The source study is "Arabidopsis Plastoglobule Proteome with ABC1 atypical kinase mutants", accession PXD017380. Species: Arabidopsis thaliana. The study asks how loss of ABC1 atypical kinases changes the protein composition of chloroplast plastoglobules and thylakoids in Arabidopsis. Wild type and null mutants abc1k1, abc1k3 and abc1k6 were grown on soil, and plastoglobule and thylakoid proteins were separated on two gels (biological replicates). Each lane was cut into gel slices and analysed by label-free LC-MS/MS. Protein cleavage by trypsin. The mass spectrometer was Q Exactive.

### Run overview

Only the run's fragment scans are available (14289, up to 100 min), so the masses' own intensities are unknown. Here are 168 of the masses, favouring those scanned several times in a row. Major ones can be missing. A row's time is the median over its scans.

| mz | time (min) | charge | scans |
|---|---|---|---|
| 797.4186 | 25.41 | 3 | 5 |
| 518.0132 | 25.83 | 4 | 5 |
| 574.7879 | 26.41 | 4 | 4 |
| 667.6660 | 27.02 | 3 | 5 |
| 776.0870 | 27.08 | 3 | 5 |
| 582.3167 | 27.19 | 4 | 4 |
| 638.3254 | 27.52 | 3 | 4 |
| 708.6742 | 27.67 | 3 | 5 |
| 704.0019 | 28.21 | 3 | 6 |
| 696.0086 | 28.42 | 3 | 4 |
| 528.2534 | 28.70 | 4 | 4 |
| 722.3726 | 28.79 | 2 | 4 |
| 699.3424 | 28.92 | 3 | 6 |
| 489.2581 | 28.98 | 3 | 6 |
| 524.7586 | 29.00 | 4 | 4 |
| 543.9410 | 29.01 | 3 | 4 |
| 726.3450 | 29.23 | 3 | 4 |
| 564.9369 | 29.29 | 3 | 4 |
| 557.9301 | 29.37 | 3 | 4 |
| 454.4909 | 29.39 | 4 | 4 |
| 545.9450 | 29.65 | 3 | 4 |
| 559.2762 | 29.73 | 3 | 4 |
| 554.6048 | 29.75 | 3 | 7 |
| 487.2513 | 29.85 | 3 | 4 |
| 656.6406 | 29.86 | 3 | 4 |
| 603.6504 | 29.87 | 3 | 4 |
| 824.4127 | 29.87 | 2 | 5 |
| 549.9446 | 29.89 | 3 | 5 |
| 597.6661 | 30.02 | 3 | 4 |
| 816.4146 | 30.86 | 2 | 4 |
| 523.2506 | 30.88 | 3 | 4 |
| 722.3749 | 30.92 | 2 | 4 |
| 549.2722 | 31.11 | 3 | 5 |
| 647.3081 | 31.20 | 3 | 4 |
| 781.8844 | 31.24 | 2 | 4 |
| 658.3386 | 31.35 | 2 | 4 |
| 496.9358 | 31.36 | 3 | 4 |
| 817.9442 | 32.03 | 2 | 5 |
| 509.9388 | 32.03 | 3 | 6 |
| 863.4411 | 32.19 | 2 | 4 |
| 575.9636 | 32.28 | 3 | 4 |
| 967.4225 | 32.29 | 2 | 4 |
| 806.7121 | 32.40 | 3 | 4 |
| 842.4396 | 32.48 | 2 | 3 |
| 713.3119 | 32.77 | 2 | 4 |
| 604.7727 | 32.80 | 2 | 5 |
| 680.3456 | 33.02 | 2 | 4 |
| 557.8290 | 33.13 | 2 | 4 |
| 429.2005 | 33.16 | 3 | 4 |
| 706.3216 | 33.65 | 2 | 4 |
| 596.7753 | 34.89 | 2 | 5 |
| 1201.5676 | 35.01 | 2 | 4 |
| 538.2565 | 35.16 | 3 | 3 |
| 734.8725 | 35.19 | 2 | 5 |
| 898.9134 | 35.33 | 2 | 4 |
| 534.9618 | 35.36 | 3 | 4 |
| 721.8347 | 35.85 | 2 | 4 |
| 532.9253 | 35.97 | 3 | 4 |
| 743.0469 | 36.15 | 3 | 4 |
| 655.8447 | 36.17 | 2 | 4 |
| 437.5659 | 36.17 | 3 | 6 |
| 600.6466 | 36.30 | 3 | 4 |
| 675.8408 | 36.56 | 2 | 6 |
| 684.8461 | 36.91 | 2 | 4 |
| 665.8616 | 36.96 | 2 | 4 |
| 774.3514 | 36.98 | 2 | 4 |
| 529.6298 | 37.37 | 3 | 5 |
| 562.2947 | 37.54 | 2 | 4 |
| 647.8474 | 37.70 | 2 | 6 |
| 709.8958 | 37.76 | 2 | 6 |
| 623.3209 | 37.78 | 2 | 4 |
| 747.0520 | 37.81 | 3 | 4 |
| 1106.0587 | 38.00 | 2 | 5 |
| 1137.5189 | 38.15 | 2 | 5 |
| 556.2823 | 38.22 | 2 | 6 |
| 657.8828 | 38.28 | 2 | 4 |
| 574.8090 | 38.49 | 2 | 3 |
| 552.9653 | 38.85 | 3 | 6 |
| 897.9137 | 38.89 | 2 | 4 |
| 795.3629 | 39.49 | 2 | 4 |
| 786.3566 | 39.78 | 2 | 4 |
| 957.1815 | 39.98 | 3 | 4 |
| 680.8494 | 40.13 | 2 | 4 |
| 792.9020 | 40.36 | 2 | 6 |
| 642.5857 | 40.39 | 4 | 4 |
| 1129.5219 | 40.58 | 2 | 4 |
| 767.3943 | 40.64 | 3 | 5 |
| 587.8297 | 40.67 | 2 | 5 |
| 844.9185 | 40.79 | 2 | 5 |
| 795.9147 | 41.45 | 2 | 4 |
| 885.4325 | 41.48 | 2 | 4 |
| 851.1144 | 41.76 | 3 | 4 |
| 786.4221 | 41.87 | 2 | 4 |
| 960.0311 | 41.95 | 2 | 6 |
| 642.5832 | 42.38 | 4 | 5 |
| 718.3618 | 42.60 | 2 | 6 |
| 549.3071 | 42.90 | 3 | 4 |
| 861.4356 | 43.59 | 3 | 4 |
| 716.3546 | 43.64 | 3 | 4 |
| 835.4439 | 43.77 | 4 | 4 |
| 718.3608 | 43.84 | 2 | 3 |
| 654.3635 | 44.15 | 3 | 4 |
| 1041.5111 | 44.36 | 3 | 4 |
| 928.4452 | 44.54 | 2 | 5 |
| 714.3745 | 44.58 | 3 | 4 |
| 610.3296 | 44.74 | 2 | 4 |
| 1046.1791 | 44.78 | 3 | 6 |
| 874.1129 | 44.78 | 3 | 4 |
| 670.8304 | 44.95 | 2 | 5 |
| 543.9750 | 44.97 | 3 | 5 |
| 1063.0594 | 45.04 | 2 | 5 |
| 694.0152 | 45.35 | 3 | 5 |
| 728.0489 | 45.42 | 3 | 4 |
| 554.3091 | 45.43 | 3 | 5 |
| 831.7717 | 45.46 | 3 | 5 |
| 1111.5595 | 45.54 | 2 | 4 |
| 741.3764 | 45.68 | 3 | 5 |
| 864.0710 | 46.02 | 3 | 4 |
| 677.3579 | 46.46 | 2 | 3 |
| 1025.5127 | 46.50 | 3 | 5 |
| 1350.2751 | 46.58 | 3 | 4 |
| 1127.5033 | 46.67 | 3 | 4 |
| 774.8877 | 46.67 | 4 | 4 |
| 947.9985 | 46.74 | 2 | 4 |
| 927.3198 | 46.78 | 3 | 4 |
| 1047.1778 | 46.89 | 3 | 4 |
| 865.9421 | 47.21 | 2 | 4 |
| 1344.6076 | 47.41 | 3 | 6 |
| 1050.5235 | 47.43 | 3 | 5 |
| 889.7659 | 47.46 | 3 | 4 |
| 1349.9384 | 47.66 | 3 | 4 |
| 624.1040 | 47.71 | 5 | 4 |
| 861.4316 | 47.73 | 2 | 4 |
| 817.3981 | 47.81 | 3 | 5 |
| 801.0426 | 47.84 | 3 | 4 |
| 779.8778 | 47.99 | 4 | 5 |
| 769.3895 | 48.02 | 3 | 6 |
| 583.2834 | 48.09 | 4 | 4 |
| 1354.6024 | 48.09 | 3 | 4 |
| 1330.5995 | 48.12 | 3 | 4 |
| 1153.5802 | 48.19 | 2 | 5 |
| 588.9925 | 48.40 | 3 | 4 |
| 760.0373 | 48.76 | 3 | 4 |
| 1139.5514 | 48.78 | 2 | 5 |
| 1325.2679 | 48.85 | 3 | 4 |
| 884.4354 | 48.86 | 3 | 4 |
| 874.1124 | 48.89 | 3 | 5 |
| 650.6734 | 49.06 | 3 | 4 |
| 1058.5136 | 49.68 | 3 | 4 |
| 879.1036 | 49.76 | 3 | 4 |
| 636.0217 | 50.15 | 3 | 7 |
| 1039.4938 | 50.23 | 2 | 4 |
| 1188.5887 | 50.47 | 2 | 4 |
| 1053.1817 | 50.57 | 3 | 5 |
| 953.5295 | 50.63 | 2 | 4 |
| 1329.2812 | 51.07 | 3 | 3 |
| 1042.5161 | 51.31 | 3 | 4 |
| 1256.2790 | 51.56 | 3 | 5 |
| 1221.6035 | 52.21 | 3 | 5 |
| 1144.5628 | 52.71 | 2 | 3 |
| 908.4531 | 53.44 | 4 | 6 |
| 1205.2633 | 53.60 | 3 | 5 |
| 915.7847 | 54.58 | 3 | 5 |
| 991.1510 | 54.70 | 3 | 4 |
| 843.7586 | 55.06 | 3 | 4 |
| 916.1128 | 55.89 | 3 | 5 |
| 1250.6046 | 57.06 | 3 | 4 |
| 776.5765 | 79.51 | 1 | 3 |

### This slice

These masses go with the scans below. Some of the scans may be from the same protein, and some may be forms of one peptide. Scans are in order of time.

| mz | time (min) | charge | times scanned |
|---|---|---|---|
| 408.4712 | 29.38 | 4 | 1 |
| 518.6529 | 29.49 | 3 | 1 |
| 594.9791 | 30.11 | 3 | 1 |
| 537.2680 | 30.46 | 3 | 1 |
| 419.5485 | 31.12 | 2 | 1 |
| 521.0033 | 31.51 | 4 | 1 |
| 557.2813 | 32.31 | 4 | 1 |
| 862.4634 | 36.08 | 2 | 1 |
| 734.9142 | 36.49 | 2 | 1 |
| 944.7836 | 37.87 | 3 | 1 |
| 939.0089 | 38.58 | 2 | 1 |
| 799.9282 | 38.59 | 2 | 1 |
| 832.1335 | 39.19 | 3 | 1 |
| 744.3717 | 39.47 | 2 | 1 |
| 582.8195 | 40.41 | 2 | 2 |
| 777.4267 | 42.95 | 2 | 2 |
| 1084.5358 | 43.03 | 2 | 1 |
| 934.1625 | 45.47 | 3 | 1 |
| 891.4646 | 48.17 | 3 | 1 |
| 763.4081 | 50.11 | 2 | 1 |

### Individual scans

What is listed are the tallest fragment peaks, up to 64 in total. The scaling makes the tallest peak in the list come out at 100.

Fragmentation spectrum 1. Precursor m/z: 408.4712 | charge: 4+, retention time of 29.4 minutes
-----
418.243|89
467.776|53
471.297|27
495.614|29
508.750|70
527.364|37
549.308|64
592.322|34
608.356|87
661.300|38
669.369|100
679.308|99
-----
Fragment assignments:
418.243 → y7++
467.776 → y8++
471.297 → y4
549.308 → y9++
608.356 → y5
679.308 → b5-H2O
Plausible peptides:
  EEFKYVNIHQVPK (confidence 90%)

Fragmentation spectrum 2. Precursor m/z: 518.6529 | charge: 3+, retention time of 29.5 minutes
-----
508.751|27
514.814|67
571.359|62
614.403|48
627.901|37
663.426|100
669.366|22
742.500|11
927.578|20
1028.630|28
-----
Fragment assignments:
514.814 → y9++
571.359 → y10++
614.403 → y5
627.901 → y11++
663.426 → y12++
742.500 → y6
927.578 → y8
1028.630 → y9
Plausible peptides:
  DIALITGQKPIKTR (confidence 99%)

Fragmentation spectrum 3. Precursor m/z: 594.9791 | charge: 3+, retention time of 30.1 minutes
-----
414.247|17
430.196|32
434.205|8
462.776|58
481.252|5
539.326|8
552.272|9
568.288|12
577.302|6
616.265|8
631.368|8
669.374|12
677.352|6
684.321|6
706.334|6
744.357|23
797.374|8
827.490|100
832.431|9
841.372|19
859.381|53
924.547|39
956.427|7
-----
Fragment assignments:
414.247 → y7++
430.196 → b8++
462.776 → y8++
552.272 → internal-PPVEE
631.368 → y5
744.357 → b7
827.490 → y7
841.372 → b8-H2O
859.381 → b8
924.547 → y8
956.427 → b9
Plausible peptides:
  KDKEAGDDPPVEEILK (confidence 90%)

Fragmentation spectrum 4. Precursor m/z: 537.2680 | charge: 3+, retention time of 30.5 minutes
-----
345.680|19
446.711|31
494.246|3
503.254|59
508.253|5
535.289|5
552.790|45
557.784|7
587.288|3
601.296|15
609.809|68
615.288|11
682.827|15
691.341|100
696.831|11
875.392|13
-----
Fragment assignments:
345.680 → y5++
446.711 → y7++
494.246 → y8-H2O++
503.254 → y8++
552.790 → y9++
587.288 → b5-H2O
601.296 → y10-NH3++
609.809 → y10++
682.827 → y11-NH3++
691.341 → y11++
875.392 → y7-NH3
Plausible peptides:
  EVYNVLSDEETRR (confidence 99%)

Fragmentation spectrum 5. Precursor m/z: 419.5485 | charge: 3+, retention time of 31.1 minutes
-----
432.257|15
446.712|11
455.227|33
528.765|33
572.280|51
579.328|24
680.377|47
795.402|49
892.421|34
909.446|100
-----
Fragment assignments:
432.257 → y3
446.712 → y7-NH3++
455.227 → y7++
528.765 → y8++
572.280 → y9++
579.328 → y4
680.377 → y5
795.402 → y6
892.421 → y7-NH3
909.446 → y7
Plausible peptides:
  ISFNDTFKER (confidence 99%)

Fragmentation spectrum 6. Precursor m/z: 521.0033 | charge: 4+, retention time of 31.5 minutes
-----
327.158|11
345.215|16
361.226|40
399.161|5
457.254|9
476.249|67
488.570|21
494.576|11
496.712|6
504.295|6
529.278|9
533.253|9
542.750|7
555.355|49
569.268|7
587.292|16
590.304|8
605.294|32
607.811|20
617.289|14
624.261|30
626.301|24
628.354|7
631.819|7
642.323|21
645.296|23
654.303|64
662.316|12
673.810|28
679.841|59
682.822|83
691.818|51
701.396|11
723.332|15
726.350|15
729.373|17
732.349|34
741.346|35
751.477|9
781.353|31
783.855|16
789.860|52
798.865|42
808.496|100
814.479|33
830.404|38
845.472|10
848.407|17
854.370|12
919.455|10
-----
Fragment assignments:
361.226 → y3
476.249 → y4
542.750 → y9-NH3++
587.292 → y5-H2O
605.294 → y5
607.811 → y10++
617.289 → b12-H2O++
624.261 → b6
626.301 → b12++
642.323 → y11-H2O++
679.841 → y12++
723.332 → b7
729.373 → y13++
789.860 → y14-H2O++
798.865 → y14++
830.404 → y7
848.407 → y15++
Plausible peptides:
  LANSVDVGSLRDPQEDSVR and an aluminium ion in place of three protons (+23.958 Da), position not fixed by the fragments (confidence 90%)

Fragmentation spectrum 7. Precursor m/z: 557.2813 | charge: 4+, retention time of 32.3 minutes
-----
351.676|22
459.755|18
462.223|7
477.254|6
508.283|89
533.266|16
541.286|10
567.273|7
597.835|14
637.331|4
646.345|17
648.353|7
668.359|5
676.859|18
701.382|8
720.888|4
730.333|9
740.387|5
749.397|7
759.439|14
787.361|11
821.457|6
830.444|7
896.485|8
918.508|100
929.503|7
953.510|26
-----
Fragment assignments:
462.223 → y4
477.254 → y9++
533.266 → y5
541.286 → y10++
567.273 → b6
597.835 → y11++
646.345 → y6
648.353 → y12++
668.359 → y13-NH3++
676.859 → y13++
730.333 → b7
740.387 → y15-NH3++
759.439 → y7
787.361 → b8
896.485 → y8
953.510 → y9
Plausible peptides:
  GPAHFGYGSGTLQGHLLAGEEK (confidence 99%)

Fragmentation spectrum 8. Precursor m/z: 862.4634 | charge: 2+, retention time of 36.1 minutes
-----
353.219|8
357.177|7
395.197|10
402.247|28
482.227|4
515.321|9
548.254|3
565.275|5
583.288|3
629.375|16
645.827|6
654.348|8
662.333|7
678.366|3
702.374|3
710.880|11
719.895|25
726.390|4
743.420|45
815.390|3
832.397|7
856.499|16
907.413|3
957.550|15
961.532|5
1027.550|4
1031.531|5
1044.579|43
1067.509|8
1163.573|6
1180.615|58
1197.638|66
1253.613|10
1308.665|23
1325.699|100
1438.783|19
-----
Fragment assignments:
402.247 → y4
629.375 → y6
654.348 → y12-H2O++
662.333 → b6-H2O
719.895 → y13++
726.390 → y7-NH3
743.420 → y7
856.499 → y8
957.550 → y9
1027.550 → y10-NH3
1044.579 → y10
1180.615 → y11-NH3
1197.638 → y11
1308.665 → y12-NH3
1325.699 → y12
1438.783 → y13
Plausible peptides:
  EGVIQH[Oxidation]STINNLGIGR (confidence 90%)

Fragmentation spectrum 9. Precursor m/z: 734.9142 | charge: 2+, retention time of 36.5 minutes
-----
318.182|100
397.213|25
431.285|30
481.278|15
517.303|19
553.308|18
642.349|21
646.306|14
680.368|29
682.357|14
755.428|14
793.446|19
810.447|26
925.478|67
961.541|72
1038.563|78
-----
Fragment assignments:
318.182 → b3
397.213 → y3
553.308 → y5
682.357 → y6
810.447 → y7
925.478 → y8
1038.563 → y9
Plausible peptides:
  GLFIIDKEGVIQH (confidence 99%)

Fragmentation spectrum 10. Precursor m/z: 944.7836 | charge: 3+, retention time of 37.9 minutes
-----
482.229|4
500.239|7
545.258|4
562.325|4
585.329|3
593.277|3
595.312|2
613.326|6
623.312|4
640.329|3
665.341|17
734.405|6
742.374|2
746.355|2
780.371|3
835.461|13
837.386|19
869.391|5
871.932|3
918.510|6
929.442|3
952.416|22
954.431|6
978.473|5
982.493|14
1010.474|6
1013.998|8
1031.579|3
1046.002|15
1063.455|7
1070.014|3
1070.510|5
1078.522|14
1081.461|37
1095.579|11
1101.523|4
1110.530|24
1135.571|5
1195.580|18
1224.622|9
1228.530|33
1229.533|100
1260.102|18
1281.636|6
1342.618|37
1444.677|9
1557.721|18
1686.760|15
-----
Fragment assignments:
482.229 → b5-H2O
500.239 → b5
562.325 → y5
585.329 → a6
595.312 → b6-H2O
613.326 → b6
734.405 → y7
742.374 → b7
835.461 → y8
869.391 → b15++
982.493 → y9
1010.474 → y17++
1013.998 → y18-CH4SO++
1031.579 → y10-CH4SO
1046.002 → y18++
1078.522 → y19-CH4SO++
1095.579 → y10
1101.523 → y19-H2O++
1110.530 → y19++
1195.580 → y21++
1224.622 → y11
1260.102 → y22++
Plausible peptides:
  ALEEGIEAYDKM[Oxidation]QNELM[Oxidation]TATNSLTK (confidence 99%)

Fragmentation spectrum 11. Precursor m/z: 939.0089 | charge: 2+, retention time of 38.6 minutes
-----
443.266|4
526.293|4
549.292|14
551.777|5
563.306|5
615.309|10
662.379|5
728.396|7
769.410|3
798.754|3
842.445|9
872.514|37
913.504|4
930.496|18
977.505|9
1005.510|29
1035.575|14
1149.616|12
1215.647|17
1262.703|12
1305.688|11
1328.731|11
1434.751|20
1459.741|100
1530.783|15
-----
Fragment assignments:
443.266 → b5
526.293 → internal-PLISD
549.292 → y5
551.777 → b11++
615.309 → b7
662.379 → y6
728.396 → b8
842.445 → b9
872.514 → y8
930.496 → precursor-NH3++
977.505 → a10
1005.510 → b10
1035.575 → y9
1149.616 → y10
1215.647 → b12
1262.703 → y11
1328.731 → b13
1434.751 → y13
1530.783 → b15
Plausible peptides:
  KSGGLGDLNYPLISDVTK (confidence 99%)

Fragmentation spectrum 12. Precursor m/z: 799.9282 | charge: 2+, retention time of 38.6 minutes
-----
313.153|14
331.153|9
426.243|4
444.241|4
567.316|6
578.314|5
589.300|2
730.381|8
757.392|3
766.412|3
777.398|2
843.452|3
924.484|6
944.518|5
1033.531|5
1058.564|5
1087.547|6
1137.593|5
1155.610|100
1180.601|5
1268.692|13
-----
Fragment assignments:
313.153 → b3-H2O
426.243 → b4-H2O
444.241 → b4
567.316 → y5
578.314 → y10++
589.300 → internal-PNTLY
730.381 → y6
843.452 → y7
944.518 → y8
1058.564 → y9
1137.593 → y10-H2O
1155.610 → y10
1268.692 → y11
Plausible peptides:
  TTQLPNTLYSVSFK (confidence 99%)

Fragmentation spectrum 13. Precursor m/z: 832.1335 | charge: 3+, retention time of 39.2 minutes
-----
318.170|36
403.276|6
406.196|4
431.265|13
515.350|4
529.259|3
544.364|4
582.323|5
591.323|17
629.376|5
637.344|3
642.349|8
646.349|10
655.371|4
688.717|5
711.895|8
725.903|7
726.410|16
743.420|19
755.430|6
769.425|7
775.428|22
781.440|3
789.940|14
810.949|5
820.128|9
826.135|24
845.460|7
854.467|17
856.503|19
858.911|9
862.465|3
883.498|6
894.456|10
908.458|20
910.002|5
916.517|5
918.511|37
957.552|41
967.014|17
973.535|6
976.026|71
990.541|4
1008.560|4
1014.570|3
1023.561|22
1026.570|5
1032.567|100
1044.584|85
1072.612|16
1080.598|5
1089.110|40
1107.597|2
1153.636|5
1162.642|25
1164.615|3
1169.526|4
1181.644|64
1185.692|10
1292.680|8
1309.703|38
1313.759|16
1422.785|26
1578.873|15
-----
Compared with scan 8, the neutral mass is about 770.47 Da heavier. Shared peaks include that scan's y6, y7, y8, y9 and y10.
Fragment assignments:
431.265 → b4
582.323 → y11-H2O++
591.323 → y11++
629.376 → y6
646.349 → y12-H2O++
711.895 → y13++
725.903 → b13++
726.410 → y20+++
743.420 → y7
769.425 → b14++
775.428 → y21+++
789.940 → y15++
810.949 → b15-H2O++
826.135 → precursor-H2O+++
845.460 → y16-H2O++
854.467 → y16++
856.503 → y8
910.002 → y17-NH3++
916.517 → b8
918.511 → y17++
957.552 → y9
967.014 → y18-H2O++
973.535 → b9
976.026 → y18++
990.541 → b18++
1023.561 → y19-H2O++
1026.570 → y10-H2O
1032.567 → y19++
1044.584 → y10
1072.612 → b10
1080.598 → y20-NH3++
1089.110 → y20++
1153.636 → y21-H2O++
1162.642 → y21++
1164.615 → y11-NH3
1181.644 → y11
1185.692 → b11
1292.680 → y12-NH3
1309.703 → y12
1313.759 → b12
1422.785 → y13
1578.873 → y15
Plausible peptides:
  GLFIIDKEGVIQHSTINNLGIGR (confidence 99%)

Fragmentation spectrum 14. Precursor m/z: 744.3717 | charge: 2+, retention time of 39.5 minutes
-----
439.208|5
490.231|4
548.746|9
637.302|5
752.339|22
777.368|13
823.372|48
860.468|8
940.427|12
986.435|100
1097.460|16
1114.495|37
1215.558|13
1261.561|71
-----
Fragment assignments:
548.746 → y9-H2O++
637.302 → y5
752.339 → y6
823.372 → y7
986.435 → y8
1097.460 → y9-NH3
1114.495 → y9
1261.561 → y10
Plausible peptides:
  LIFQYAS[Formyl]FNNSR (confidence 85%)
  LIFQYASFNNS[Formyl]R (confidence 5%)

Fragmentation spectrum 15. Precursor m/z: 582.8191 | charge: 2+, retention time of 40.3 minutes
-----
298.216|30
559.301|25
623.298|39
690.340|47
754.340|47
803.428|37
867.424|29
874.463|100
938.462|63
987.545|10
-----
Fragment assignments:
298.216 → b3
559.301 → y5-CH4SO
623.298 → y5
690.340 → y6-CH4SO
754.340 → y6
803.428 → y7-CH4SO
867.424 → y7
874.463 → y8-CH4SO
938.462 → y8
987.545 → y9-CH4SO
Plausible peptides:
  LLALMGM[Oxidation]PFR (confidence 90%)

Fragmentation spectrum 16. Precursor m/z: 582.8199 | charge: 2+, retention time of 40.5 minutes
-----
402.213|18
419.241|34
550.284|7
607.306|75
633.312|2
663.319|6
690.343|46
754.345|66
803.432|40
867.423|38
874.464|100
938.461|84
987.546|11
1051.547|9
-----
Same precursor as scan 15 and at about the same time. A modification may sit on another residue here, which would move the fragments between the two sites. The peaks in common include that scan's y6, y7 and y8.
Fragment assignments:
402.213 → y3-NH3
419.241 → y3
550.284 → y4
607.306 → y5
690.343 → y6-CH4SO
754.345 → y6
803.432 → y7-CH4SO
867.423 → y7
874.464 → y8-CH4SO
938.461 → y8
987.546 → y9-CH4SO
1051.547 → y9
Plausible peptides:
  LLALM[Oxidation]GMPFR (confidence 99%)

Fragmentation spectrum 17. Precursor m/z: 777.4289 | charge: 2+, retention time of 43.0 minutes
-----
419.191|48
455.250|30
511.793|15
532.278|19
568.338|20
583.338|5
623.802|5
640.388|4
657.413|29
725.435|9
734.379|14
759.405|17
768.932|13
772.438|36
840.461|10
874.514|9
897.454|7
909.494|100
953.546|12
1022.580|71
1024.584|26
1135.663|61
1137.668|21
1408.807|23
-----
Fragment assignments:
419.191 → b4
455.250 → y8++
511.793 → y9++
532.278 → b5
568.338 → y10++
640.388 → y6-NH3
657.413 → y6
772.438 → y7
897.454 → b8
909.494 → y8
1022.580 → y9
1135.663 → y10
Plausible peptides:
  [Formyl]-SFGVLIHDQGIALR (confidence 30%)
  S[Formyl]FGVLIHDQGIALR (confidence 10%)

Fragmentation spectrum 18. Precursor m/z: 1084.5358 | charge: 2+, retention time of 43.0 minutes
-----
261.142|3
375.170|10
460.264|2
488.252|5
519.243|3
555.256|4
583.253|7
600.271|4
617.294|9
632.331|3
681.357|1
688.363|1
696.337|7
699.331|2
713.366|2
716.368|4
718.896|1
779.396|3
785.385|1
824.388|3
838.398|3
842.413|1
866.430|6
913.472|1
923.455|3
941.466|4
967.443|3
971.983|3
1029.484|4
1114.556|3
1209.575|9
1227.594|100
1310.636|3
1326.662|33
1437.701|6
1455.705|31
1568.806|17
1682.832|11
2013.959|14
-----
Fragment assignments:
375.170 → internal-PYN
488.252 → internal-PYNL
519.243 → y4
583.253 → b6-NH3
600.271 → b6
617.294 → internal-PYNLE
632.331 → y5
696.337 → b7-NH3
713.366 → b7
716.368 → internal-PYNLEV
779.396 → y6
824.388 → b8-H2O
842.413 → b8
866.430 → y7
923.455 → y15++
941.466 → b9
971.983 → y16++
1029.484 → y8
1209.575 → y10-H2O
1227.594 → y10
1326.662 → y11
1437.701 → y12-H2O
1455.705 → y12
1568.806 → y13
1682.832 → y14
2013.959 → y17
Plausible peptides:
  GPAPYNLEVPTYSFLEENK (confidence 99%)

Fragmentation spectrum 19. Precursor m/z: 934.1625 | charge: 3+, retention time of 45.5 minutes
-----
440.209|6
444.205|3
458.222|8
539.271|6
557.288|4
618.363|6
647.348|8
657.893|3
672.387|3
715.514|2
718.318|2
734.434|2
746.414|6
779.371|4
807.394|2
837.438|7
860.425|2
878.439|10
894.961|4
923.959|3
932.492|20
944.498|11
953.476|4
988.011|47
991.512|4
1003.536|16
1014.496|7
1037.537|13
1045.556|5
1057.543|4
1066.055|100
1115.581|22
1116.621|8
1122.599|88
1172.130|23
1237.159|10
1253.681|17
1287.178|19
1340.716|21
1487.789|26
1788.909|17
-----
Fragment assignments:
440.209 → b4-H2O
458.222 → b4
557.288 → b5
647.348 → y5
746.414 → y6
837.438 → y14++
894.961 → y15++
932.492 → y7
944.498 → y16++
988.011 → y17++
1003.536 → y8
1037.537 → y18++
1057.543 → y19-NH3++
1066.055 → y19++
1116.621 → y9
1122.599 → y20++
1172.130 → y21++
1253.681 → y10
1287.178 → y23++
1340.716 → y11
1487.789 → y12
1788.909 → y15
Plausible peptides:
  LNTEVLGVSVDSVFSHLAWVQTDRK (confidence 99%)

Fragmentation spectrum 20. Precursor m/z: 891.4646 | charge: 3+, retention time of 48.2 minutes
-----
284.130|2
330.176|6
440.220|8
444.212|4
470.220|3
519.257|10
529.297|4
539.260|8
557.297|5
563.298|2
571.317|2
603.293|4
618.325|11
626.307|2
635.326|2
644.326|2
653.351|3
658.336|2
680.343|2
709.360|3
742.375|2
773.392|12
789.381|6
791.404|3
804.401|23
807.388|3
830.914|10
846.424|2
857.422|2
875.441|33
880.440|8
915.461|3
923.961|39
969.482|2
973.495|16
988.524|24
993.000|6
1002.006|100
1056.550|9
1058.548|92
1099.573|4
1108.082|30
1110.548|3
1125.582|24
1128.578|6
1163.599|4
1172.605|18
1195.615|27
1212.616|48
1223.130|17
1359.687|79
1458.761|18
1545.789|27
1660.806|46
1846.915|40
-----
Compared with scan 19, the neutral mass is about 128.09 Da lighter. The peaks in common include that scan's b5. Shifted by that mass: that scan's y5 to 519.257 (y4 here), y6 to 618.325 (y5 here), y7 to 804.401 (y6 here), y8 to 875.441 (y7 here), y9 to 988.524 (y8 here).
Fragment assignments:
440.220 → b4-H2O
444.212 → internal-NTEV
519.257 → y4
529.297 → a5
557.297 → b5
563.298 → y9++
618.325 → y5
653.351 → b6-NH3
680.343 → y11++
773.392 → y13++
804.401 → y6
830.914 → y14++
857.422 → y7-H2O
875.441 → y7
880.440 → y15++
923.961 → y16++
973.495 → y17++
988.524 → y8
993.000 → y18-H2O++
1002.006 → y18++
1058.548 → y19++
1099.573 → y20-NH3++
1108.082 → y20++
1125.582 → y9
1163.599 → y21-H2O++
1172.605 → y21++
1212.616 → y10
1223.130 → y22++
1359.687 → y11
1458.761 → y12
1545.789 → y13
1660.806 → y14
1846.915 → y16
Plausible peptides:
  LNTEVLGVSVDSVFSHLAWVQTDR (confidence 99%)

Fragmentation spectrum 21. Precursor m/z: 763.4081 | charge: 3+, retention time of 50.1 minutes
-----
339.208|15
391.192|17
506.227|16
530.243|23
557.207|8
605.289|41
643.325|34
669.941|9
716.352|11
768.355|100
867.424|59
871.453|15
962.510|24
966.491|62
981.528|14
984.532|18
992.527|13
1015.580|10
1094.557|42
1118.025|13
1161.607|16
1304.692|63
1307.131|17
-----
Fragment assignments:
391.192 → y3
506.227 → y4
530.243 → internal-PWVM[Oxidation]
605.289 → y5
768.355 → y6
867.424 → y7
871.453 → b7
966.491 → y8
984.532 → b8
1094.557 → y9
1304.692 → y11
Plausible peptides:
  EVLPWVM[Oxidation]LPLQVVYVDESR (confidence 99%)

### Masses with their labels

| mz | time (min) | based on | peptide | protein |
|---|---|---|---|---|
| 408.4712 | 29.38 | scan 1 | EEFKYVNIHQVPK | RPL5 |
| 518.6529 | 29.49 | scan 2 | DIALITGQKPIKTR | RPL5 |
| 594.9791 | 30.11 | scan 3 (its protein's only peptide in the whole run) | KDKEAGDDPPVEEILK | At2g37240 (rests on one peptide) |
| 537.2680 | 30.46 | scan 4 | EVYNVLSDEETRR | ndhT |
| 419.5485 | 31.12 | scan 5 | ISFNDTFKER | CBBY |
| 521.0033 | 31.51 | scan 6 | LANSVDVGSLRDPQEDSVR + an aluminium ion in place of three protons (+23.958 Da) (site open) | UCR1-1 (or a close relative) |
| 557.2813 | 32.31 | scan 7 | GPAHFGYGSGTLQGHLLAGEEK | At2g17695 |
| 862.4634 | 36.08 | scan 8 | EGVIQH[Oxidation]STINNLGIGR | BAS1 (or a close relative) |
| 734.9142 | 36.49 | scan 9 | GLFIIDKEGVIQH | BAS1 (or a close relative) |
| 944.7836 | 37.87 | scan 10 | ALEEGIEAYDKM[Oxidation]QNELM[Oxidation]TATNSLTK | Dimethylallyl, adenosine tRNA methylthiotransferase (Q8VY70) |
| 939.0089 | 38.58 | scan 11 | KSGGLGDLNYPLISDVTK | BAS1 |
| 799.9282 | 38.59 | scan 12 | TTQLPNTLYSVSFK | Uncharacterized protein (A0A654GDA3) |
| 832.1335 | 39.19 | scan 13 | GLFIIDKEGVIQHSTINNLGIGR | BAS1 (or a close relative) |
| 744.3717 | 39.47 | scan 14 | LIFQYAS[Formyl]FNNSR (site uncertain) | psbA |
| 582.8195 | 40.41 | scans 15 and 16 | LLALM[Oxidation]GMPFR | RPL5 |
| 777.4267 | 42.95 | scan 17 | [Formyl]-SFGVLIHDQGIALR (only a guess) | BAS1, if the peptide is right |
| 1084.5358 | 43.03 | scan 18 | GPAPYNLEVPTYSFLEENK | UCR1-1 (or a close relative) |
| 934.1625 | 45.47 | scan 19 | LNTEVLGVSVDSVFSHLAWVQTDRK | BAS1 (or a close relative) |
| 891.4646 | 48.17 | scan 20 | LNTEVLGVSVDSVFSHLAWVQTDR | BAS1 (or a close relative) |
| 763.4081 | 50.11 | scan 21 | EVLPWVM[Oxidation]LPLQVVYVDESR | At2g17695 |

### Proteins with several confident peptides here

- Scans 1, 2, 15 and 16: 3 peptides of Large ribosomal subunit protein uL5c (RPL5, O04603). These scans cover residues 73-85, 111-124 and 224-233 of its 262 residues.
- Scans 6 and 18: 2 peptides of Cytochrome b-c1 complex subunit Rieske-1, mitochondrial (UCR1-1, Q94JS0). These scans cover residues 184-202 and 250-268 of its 272 residues. Each could also come from a close relative.
- Scans 7 and 21: 2 peptides of UPF0548 protein At2g17695 (At2g17695, Q8GXB1). These scans cover residues 106-124 and 129-150 of its 205 residues.
- Scans 8, 9, 11, 13, 19 and 20: 6 peptides of 2-Cys peroxiredoxin BAS1, chloroplastic (BAS1, Q96291). These scans cover residues 136-177 and 196-218 of its 266 residues. 5 of the peptides could also come from a close relative. Scan 17 may belong here too.